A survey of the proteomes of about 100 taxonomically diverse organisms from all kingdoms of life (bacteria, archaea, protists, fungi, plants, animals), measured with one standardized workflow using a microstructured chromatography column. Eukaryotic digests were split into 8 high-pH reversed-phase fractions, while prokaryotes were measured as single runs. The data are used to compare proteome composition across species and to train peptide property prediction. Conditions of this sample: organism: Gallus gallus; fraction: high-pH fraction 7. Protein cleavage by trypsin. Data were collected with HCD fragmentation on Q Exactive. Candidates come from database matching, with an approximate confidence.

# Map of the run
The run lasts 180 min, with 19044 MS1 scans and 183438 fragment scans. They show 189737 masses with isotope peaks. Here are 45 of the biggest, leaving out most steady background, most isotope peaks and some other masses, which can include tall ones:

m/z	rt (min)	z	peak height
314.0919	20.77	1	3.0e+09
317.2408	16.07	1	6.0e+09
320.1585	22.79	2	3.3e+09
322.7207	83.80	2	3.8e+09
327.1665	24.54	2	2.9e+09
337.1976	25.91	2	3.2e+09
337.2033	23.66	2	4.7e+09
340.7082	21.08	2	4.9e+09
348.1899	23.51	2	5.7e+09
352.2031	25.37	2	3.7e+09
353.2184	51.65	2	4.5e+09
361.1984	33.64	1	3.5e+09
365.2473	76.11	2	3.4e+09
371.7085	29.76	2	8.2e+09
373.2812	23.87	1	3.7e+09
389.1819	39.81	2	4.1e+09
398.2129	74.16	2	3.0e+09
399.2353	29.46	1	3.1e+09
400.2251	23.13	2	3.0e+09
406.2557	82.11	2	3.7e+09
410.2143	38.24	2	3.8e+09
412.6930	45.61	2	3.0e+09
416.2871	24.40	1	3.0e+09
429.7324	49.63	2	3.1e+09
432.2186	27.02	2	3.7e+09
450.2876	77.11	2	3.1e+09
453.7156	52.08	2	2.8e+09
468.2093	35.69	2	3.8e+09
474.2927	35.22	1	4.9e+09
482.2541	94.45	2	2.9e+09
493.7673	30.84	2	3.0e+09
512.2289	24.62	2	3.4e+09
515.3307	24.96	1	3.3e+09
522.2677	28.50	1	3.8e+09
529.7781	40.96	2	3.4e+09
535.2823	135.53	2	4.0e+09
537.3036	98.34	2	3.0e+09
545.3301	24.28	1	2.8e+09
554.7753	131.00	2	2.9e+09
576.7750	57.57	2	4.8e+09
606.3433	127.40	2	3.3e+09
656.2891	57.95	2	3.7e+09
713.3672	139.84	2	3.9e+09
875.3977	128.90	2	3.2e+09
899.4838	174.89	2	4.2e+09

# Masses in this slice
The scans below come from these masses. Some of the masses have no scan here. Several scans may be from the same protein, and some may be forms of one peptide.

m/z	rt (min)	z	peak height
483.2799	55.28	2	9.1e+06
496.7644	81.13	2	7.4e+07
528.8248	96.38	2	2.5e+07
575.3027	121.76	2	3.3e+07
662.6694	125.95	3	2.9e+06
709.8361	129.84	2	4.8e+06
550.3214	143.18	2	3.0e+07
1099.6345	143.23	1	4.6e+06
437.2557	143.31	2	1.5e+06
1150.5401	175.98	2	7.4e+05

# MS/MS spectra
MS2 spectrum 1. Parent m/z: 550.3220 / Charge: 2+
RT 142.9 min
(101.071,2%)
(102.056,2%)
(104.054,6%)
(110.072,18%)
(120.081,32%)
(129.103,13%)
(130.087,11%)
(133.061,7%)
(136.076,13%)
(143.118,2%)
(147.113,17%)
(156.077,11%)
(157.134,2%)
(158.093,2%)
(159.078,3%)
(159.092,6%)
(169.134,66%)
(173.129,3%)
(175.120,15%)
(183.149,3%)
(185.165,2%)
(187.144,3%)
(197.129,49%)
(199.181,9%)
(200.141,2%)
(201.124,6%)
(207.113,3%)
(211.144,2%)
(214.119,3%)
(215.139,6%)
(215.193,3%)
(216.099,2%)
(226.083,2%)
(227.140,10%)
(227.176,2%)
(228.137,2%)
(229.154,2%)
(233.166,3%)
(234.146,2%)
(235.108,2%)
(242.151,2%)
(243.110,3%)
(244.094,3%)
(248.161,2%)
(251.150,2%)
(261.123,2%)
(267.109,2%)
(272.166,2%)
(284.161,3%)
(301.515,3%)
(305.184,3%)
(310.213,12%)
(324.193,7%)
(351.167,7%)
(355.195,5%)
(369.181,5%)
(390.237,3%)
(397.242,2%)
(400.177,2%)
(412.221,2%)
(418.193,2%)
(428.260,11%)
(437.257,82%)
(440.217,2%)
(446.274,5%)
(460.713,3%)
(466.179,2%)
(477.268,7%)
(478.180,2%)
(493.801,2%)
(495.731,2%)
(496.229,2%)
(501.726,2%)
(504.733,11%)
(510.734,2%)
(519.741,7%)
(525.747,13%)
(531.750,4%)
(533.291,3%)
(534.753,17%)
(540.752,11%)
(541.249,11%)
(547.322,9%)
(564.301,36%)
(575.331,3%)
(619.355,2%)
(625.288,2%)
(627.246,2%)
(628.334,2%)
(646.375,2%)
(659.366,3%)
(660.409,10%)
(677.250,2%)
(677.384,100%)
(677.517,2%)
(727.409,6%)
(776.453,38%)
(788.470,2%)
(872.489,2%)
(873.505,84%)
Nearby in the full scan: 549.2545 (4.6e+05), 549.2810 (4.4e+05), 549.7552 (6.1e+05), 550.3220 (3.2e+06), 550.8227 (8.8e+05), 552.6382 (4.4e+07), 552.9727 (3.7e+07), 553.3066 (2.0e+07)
Marked peaks:
  147.113 y1 +K
  390.237 y4 +SGV
  477.268 y5 +S
  564.301 y6 +S
  677.384 y7 +L
  776.453 y8 +V
  873.505 y9 +P
  437.257 y9++
  493.801 y10++ +L
  227.140 b2 +[+42.0106]-AL
  324.193 b3 +P
  129.103 y1-H2O
  130.087 y1-NH3
  229.154 y2-NH3
  169.134 internal PV-CO
  173.129 internal LS-CO
  183.149 internal LP-CO
  197.129 internal PV
  201.124 internal LS
  211.144 internal LP
  310.213 internal LPV
Shortlist:
1. [+42.0106]-ALPVLSSSGVK, probability 99%
Source protein: Phosphatidate cytidylyltransferase, mitochondrial (TAMM41, A0A8V1ADM0)

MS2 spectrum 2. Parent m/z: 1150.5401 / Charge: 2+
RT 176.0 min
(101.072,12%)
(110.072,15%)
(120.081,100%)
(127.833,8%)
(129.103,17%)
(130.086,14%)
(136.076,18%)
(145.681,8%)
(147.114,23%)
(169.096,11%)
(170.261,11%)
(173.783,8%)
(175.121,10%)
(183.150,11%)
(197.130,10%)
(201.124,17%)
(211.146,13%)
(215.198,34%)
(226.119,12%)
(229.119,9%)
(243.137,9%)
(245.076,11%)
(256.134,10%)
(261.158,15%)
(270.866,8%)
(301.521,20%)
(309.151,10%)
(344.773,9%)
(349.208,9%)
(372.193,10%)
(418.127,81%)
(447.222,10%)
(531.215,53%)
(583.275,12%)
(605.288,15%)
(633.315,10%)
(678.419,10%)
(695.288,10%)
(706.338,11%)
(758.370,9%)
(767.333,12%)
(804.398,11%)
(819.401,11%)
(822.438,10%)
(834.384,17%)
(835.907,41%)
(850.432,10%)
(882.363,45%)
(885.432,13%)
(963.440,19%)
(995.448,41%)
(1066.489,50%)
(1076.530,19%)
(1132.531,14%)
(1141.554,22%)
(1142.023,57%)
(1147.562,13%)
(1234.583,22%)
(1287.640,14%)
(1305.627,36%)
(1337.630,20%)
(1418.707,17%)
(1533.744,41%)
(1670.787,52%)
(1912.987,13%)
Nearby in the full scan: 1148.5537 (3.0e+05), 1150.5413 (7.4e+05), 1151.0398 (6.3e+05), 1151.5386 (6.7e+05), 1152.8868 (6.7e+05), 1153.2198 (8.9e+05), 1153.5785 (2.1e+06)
Marked peaks:
  147.114 y1 +K
  261.158 y2 +N
  605.288 y5 +SEQ
  706.338 y6 +T
  834.384 y7 +Q
  963.440 y8 +E
  1076.530 y9 +L
  1147.562 y10 +A
  1234.583 y11 +S
  1305.627 y12 +A
  1418.707 y13 +L
  1533.744 y14 +D
  1670.787 y15 +H
  835.907 y15++
  885.432 y16++ +V
  418.127 b3 +[+42.0106]-MDE
  531.215 b4 +L
  767.333 b6 +VH
  882.363 b7 +D
  995.448 b8 +L
  1066.489 b9 +A
  1337.630 b12 +SAL
  129.103 y1-H2O
  130.086 y1-NH3
  372.193 y3-NH3
  1287.640 y12-H2O
  758.370 y14-H2O++
  1141.554 p-H2O++
  1142.023 p-NH3++
  201.124 internal DL-CO
  229.119 internal DL
  245.076 internal DE
  101.072 Q immonium
  110.072 H immonium
Shortlist:
1. [+42.0106]-MDELVHDLASALEQTSEQNK, probability 99%
Source protein: G-patch domain containing 2 like (GPATCH2L, A0A8V0XF85)

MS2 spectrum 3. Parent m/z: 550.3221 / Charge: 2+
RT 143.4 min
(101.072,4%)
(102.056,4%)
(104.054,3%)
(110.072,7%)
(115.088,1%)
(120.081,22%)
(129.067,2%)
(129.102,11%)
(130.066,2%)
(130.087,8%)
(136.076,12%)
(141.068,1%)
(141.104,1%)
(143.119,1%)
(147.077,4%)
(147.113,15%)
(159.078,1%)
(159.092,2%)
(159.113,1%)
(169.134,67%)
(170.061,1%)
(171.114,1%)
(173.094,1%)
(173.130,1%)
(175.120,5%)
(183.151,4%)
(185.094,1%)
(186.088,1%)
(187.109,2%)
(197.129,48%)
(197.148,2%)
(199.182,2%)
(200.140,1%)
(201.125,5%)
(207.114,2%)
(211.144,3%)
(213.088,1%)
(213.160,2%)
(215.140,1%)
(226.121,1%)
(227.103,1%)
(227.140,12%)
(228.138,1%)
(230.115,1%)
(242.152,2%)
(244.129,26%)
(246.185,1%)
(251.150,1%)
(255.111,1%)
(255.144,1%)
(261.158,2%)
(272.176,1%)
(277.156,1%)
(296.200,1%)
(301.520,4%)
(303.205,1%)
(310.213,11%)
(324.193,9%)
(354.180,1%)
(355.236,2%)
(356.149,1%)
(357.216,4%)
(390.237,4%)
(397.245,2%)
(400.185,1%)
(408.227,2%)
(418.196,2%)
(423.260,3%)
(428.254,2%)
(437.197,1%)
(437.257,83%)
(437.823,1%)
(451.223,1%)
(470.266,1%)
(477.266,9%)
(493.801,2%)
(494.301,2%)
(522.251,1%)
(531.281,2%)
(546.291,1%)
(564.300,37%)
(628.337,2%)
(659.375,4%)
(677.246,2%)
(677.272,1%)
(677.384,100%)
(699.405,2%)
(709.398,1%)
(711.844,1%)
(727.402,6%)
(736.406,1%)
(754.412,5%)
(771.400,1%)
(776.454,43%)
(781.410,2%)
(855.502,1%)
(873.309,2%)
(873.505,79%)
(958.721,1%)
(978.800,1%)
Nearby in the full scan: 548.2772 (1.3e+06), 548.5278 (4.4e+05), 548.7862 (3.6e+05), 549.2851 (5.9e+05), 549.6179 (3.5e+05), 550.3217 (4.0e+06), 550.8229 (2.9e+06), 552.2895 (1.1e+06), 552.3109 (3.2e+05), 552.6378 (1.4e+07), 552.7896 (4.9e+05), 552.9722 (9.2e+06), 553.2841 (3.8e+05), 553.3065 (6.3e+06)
Same precursor as scan 1. Shared peaks include that scan's y4, y5, y6, y7, y8, y9, y9++ and y10++.
Marked peaks:
  147.113 y1 +K
  246.185 y2 +V
  303.205 y3 +G
  390.237 y4 +S
  477.266 y5 +S
  564.300 y6 +S
  677.384 y7 +L
  776.454 y8 +V
  873.505 y9 +P
  437.257 y9++
  493.801 y10++ +L
  227.140 b2 +[+42.0106]-AL
  324.193 b3 +P
  423.260 b4 +V
  129.102 y1-H2O
  130.087 y1-NH3
  546.291 y6-H2O
  659.375 y7-H2O
  855.502 y9-H2O
  428.254 y9-H2O++
  296.200 a3
  169.134 internal PV-CO
  173.130 internal LS-CO
  183.151 internal LP-CO
  197.129 internal PV
  201.125 internal LS
  211.144 internal LP
  213.160 internal VL
  226.121 internal SGV-H2O
  244.129 internal SGV
  310.213 internal LPV
  397.245 internal PVLS
  494.301 y10++ M+1
Shortlist:
1. [+42.0106]-ALPVLSSSGVK, probability 99%
Source protein: Phosphatidate cytidylyltransferase, mitochondrial (TAMM41, A0A8V1ADM0)

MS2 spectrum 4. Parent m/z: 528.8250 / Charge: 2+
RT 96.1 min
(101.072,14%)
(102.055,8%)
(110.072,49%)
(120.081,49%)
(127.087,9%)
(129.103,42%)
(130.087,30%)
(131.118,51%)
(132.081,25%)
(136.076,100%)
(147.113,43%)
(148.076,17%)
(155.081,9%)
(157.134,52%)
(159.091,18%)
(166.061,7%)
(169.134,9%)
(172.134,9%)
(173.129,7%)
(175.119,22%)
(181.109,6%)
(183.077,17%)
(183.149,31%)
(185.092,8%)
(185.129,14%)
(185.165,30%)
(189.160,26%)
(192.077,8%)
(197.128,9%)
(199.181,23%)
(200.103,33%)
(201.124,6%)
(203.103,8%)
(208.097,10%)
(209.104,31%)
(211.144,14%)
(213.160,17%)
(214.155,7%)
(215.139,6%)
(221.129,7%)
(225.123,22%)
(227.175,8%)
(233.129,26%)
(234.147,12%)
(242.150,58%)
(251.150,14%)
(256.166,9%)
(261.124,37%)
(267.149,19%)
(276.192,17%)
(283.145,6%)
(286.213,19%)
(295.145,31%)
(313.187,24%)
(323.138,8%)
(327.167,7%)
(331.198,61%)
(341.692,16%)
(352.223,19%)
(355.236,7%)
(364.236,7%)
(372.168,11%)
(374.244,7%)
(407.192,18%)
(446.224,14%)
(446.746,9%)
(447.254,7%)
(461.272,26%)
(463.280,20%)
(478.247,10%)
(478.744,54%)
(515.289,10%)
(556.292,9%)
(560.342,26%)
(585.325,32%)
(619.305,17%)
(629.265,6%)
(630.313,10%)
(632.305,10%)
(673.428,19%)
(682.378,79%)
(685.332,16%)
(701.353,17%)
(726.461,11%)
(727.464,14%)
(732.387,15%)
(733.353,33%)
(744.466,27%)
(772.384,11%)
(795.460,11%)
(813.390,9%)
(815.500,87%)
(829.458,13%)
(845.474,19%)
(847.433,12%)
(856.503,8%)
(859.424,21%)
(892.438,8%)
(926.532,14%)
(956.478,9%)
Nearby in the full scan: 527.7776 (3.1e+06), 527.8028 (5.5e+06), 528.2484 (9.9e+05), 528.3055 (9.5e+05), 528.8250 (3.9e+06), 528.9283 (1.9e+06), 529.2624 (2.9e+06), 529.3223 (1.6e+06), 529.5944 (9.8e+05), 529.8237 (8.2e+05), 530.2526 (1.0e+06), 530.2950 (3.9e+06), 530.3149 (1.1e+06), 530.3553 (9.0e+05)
Marked peaks:
  147.113 y1 +K
  374.244 y3 +NL
  461.272 y4 +S
  560.342 y5 +V
  673.428 y6 +L
  744.466 y7 +A
  815.500 y8 +A
  242.150 b2 +LQ
  313.187 b3 +A
  129.103 y1-H2O
  130.087 y1-NH3
  726.461 y7-H2O
  926.532 y9-NH3
  463.280 y9-H2O++
  225.123 b2-NH3
  214.155 a2
  256.166 internal AAL
  355.236 internal AALV
  101.072 Q immonium
Shortlist:
1. LQAALVSNLK, probability 98%
Source protein: Phosphatidate cytidylyltransferase, mitochondrial (TAMM41, A0A8V1ADM0)

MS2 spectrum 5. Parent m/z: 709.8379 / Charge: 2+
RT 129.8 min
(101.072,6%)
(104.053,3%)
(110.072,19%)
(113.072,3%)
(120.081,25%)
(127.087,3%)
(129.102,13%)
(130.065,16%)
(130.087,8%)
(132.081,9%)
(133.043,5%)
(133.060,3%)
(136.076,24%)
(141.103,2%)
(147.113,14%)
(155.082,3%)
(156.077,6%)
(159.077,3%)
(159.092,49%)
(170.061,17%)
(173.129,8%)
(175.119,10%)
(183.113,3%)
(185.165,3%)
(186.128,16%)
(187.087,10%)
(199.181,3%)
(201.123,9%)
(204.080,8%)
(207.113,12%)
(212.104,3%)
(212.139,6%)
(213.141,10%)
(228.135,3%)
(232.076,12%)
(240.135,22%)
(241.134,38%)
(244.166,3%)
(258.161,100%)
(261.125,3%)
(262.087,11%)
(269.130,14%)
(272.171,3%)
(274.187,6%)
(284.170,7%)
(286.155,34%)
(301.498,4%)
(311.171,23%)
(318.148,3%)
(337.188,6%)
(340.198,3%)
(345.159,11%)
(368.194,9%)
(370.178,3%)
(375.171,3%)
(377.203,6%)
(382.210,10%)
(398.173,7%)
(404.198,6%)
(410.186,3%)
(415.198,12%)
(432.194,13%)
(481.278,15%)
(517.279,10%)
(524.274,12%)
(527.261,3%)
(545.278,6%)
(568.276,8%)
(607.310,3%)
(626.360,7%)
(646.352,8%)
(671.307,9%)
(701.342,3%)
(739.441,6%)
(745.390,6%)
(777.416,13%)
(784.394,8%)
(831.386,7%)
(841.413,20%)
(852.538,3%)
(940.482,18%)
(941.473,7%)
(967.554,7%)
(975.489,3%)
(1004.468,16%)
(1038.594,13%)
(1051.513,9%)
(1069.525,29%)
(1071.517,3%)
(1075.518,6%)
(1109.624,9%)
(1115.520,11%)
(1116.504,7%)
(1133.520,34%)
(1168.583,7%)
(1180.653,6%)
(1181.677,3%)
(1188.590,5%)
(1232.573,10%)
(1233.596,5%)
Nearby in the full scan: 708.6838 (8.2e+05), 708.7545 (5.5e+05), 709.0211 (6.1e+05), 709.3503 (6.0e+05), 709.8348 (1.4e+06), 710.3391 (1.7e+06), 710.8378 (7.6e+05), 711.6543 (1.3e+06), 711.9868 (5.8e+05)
Marked peaks:
  147.113 y1 +K
  377.203 y3 +TE
  524.274 y4 +F
  671.307 y5 +M[+15.9949]
  784.394 y6 +L
  841.413 y7 +G
  1004.468 y8 +Y
  1133.520 y9 +E
  286.155 b2 +WV
  415.198 b3 +E
  129.102 y1-H2O
  130.087 y1-NH3
  607.310 y5-CH4SO
  777.416 y7-CH4SO
  940.482 y8-CH4SO
  1069.525 y9-CH4SO
  1168.583 y10-CH4SO
  258.161 a2
  318.148 internal GLM[+15.9949]
  104.053 M immonium
  120.081 F immonium
  136.076 Y immonium
  159.092 W immonium
Shortlist:
1. WVEYGLM[+15.9949]FTEK, probability 99%
Source protein: Non-selective voltage-gated ion channel VDAC1 (VDAC1, A0A8V0Z0Y0)

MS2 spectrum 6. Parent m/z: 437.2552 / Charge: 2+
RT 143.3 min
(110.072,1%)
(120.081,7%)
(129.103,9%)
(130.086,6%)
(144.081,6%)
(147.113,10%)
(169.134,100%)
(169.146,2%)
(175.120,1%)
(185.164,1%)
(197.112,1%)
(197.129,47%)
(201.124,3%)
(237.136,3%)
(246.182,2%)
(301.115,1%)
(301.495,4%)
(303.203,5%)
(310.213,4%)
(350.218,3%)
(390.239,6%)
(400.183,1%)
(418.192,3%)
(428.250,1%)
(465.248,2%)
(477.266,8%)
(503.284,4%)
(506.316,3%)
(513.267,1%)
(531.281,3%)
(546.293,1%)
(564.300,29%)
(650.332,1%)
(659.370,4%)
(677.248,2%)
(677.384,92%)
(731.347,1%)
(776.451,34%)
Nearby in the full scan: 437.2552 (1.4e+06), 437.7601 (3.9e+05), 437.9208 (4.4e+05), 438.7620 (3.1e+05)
Compared with scan 1, this peptide measures about 226.13 Da lighter. Recurring here: that scan's y1, y4, y5, y6, y7 and y8.
Marked peaks:
  147.113 y1 +K
  246.182 y2 +V
  303.203 y3 +G
  390.239 y4 +S
  477.266 y5 +S
  564.300 y6 +S
  677.384 y7 +L
  776.451 y8 +V
  197.129 b2 +PV
  310.213 b3 +L
  129.103 y1-H2O
  130.086 y1-NH3
  546.293 y6-H2O
  659.370 y7-H2O
  169.134 a2
  428.250 p-H2O++
  201.124 internal LS
Shortlist:
1. PVLSSSGVK, probability 99%
Source protein: Phosphatidate cytidylyltransferase, mitochondrial (TAMM41, A0A8V1ADM0)

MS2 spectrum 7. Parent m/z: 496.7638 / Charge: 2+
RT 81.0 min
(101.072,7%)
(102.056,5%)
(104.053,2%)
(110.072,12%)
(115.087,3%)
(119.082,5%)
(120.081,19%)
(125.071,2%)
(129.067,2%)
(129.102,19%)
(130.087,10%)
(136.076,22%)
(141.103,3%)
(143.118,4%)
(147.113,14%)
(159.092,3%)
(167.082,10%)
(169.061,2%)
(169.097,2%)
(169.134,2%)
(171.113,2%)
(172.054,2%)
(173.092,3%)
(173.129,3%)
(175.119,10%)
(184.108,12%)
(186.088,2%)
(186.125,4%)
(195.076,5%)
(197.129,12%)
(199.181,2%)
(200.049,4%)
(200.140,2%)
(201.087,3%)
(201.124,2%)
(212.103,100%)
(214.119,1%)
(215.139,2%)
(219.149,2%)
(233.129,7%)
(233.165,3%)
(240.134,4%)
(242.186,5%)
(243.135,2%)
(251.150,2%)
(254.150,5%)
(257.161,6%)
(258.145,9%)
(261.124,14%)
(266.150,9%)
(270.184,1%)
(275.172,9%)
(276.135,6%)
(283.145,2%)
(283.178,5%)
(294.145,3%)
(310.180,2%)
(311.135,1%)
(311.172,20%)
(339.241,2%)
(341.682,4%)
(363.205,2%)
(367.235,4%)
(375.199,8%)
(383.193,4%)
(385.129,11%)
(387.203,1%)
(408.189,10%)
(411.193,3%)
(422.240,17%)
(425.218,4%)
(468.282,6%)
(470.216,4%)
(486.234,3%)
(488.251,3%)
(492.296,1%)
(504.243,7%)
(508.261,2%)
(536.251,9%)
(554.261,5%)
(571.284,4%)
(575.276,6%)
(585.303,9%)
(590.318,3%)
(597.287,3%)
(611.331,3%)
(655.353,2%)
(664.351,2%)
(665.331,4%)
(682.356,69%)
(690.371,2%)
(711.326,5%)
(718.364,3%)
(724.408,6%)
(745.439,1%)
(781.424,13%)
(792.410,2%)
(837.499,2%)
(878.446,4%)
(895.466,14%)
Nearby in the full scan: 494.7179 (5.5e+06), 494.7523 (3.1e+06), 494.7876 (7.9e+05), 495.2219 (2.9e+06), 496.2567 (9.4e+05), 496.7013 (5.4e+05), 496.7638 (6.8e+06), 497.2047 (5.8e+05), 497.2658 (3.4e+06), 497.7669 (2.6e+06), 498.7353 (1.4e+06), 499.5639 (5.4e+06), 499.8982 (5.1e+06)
Marked peaks:
  147.113 y1 +K
  275.172 y2 +Q
  422.240 y3 +F
  585.303 y4 +Y
  682.356 y5 +P
  341.682 y5++
  781.424 y6 +V
  895.466 y7 +N
  212.103 b2 +PN
  311.172 b3 +V
  571.284 b5 +PY
  129.102 y1-H2O
  130.087 y1-NH3
  257.161 y2-H2O
  258.145 y2-NH3
  665.331 y5-NH3
  878.446 y7-NH3
  195.076 b2-NH3
  294.145 b3-NH3
  554.261 b5-NH3
  184.108 a2
  283.178 a3
  488.251 p-NH3++
  169.134 internal VP-CO
  186.125 internal NV-CO
  197.129 internal VP
  214.119 internal NV
  233.129 internal PY-CO
  261.124 internal PY
  276.135 internal FQ
  408.189 internal PYF
  536.251 internal PYFQ
  101.072 Q immonium
  120.081 F immonium
  136.076 Y immonium
Shortlist:
1. PNVPYFQK, probability 99%
Source protein: Phosphatidate cytidylyltransferase, mitochondrial (TAMM41, A0A8V1ADM0)

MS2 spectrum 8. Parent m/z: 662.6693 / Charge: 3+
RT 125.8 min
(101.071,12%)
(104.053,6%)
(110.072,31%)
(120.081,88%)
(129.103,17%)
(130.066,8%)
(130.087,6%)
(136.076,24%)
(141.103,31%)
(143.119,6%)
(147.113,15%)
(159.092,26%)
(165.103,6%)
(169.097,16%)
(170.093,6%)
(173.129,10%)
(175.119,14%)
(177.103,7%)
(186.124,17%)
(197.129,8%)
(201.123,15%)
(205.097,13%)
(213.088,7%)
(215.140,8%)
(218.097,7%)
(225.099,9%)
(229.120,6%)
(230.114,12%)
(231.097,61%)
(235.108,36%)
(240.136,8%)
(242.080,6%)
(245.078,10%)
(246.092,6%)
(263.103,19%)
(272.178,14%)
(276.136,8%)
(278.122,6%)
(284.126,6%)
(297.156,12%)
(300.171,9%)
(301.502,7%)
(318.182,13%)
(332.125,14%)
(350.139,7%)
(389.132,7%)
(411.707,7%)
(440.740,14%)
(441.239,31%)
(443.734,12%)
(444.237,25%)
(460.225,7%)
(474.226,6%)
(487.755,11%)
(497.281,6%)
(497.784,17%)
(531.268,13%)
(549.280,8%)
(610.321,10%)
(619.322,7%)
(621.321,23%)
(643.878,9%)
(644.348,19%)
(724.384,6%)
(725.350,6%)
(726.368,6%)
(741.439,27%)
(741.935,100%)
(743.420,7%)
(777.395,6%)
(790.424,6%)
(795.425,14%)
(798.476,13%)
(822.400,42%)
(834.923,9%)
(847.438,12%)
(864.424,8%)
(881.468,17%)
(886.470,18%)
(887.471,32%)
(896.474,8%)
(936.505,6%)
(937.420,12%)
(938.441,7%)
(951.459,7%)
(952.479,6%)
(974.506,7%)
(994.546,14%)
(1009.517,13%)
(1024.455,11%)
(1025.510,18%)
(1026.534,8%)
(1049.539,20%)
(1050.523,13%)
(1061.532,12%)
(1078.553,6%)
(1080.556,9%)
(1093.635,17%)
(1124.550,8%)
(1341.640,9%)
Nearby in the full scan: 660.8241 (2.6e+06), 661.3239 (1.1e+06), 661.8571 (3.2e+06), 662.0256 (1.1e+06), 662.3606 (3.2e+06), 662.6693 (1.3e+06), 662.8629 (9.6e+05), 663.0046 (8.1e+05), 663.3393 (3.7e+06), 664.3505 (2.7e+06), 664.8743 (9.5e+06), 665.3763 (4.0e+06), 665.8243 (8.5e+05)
Marked peaks:
  147.113 y1 +K
  610.321 y6
  725.350 y7 +D
  822.400 y8 +P
  411.707 y8++
  937.420 y9 +D
  1050.523 y10 +I
  1341.640 y12 +YQ
  834.923 y15++ +AAK[+57.0215]
  205.097 b2 +FG
  318.182 b3 +I
  936.505 b8
  129.103 y1-H2O
  130.087 y1-NH3
  201.123 y2-NH3
  297.156 y6-NH3++
  300.171 b3-H2O
  790.424 b7-H2O
  177.103 a2
  284.126 internal PDA
  101.071 Q immonium
  120.081 F immonium
  136.076 Y immonium
Shortlist:
1. FGIAAK[+57.0215]YQIDPDASFSAK, probability 70%
Source protein: Non-selective voltage-gated ion channel VDAC1 (VDAC1, A0A8V0Z0Y0), if the peptide is right

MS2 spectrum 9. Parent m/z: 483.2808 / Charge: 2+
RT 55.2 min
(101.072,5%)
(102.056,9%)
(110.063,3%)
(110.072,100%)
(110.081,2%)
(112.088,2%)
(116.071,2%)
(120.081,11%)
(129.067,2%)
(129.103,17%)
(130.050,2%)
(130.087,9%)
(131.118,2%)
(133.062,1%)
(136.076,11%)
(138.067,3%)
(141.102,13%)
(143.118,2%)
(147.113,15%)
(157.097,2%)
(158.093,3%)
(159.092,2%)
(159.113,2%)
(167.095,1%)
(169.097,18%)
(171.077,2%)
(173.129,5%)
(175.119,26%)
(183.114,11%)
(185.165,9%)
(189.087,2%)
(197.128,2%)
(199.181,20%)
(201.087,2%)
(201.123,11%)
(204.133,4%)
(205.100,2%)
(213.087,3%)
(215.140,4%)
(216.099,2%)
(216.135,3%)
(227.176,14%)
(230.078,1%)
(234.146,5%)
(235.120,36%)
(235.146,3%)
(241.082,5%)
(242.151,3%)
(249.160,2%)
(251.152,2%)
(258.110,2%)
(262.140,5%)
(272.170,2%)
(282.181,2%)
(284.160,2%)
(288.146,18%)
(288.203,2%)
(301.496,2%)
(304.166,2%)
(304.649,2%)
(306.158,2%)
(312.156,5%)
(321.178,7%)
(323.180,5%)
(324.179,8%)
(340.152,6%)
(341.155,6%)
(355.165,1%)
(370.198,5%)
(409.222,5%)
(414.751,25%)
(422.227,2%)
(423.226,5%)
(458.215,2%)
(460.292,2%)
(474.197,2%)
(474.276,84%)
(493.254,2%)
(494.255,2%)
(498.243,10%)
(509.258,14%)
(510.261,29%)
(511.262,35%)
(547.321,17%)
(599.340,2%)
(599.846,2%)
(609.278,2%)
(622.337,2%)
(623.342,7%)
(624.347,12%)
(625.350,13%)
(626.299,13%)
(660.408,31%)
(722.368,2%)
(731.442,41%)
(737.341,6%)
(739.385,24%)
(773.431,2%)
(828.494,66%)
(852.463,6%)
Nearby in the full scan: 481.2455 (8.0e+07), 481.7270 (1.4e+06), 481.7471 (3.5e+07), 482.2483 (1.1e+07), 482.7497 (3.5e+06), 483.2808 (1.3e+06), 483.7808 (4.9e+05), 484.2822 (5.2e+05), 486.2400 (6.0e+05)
Marked peaks:
  175.119 y1 +R
  288.203 y2 +L
  460.292 y4 +AT
  547.321 y5 +S
  660.408 y6 +L
  731.442 y7 +A
  828.494 y8 +P
  414.751 y8++
  235.120 b2 +HP
  306.158 b3 +A
  158.093 y1-NH3
  288.146 b3-H2O
  773.431 b8-H2O
  474.276 p-H2O++
  141.102 internal PA-CO
  169.097 internal PA
  173.129 internal LS-CO
  183.114 internal LS-H2O
  197.128 internal TL-H2O
  201.123 internal LS
  215.140 internal TL
  282.181 internal PAL
  110.072 H immonium
  112.088 R-NH3 immonium
Shortlist:
1. HPALSATLR, probability 99%
Source protein: G-patch domain containing 2 like (GPATCH2L, A0A8V0XF85)

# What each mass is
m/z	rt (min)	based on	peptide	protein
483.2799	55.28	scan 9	HPALSATLR	GPATCH2L
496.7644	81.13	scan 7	PNVPYFQK	TAMM41
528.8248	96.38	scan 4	LQAALVSNLK	TAMM41
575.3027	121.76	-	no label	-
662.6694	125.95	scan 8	FGIAAK[+57.0215]YQIDPDASFSAK (uncertain)	VDAC1, if the peptide is right
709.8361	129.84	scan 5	WVEYGLM[+15.9949]FTEK	VDAC1
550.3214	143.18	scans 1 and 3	[+42.0106]-ALPVLSSSGVK	TAMM41
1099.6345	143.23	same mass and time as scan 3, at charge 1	[+42.0106]-ALPVLSSSGVK	TAMM41
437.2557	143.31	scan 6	PVLSSSGVK	TAMM41
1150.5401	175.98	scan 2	[+42.0106]-MDELVHDLASALEQTSEQNK	GPATCH2L

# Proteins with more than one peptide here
- Scans 1, 3, 4, 6 and 7: 4 peptides of Phosphatidate cytidylyltransferase, mitochondrial (TAMM41, A0A8V1ADM0). These scans cover residues 2-12, 156-165 and 214-221 of its 344 residues.
- Scans 2 and 9: 2 peptides of G-patch domain containing 2 like (GPATCH2L, A0A8V0XF85). These scans cover residues 1-20 and 96-104 of its 532 residues.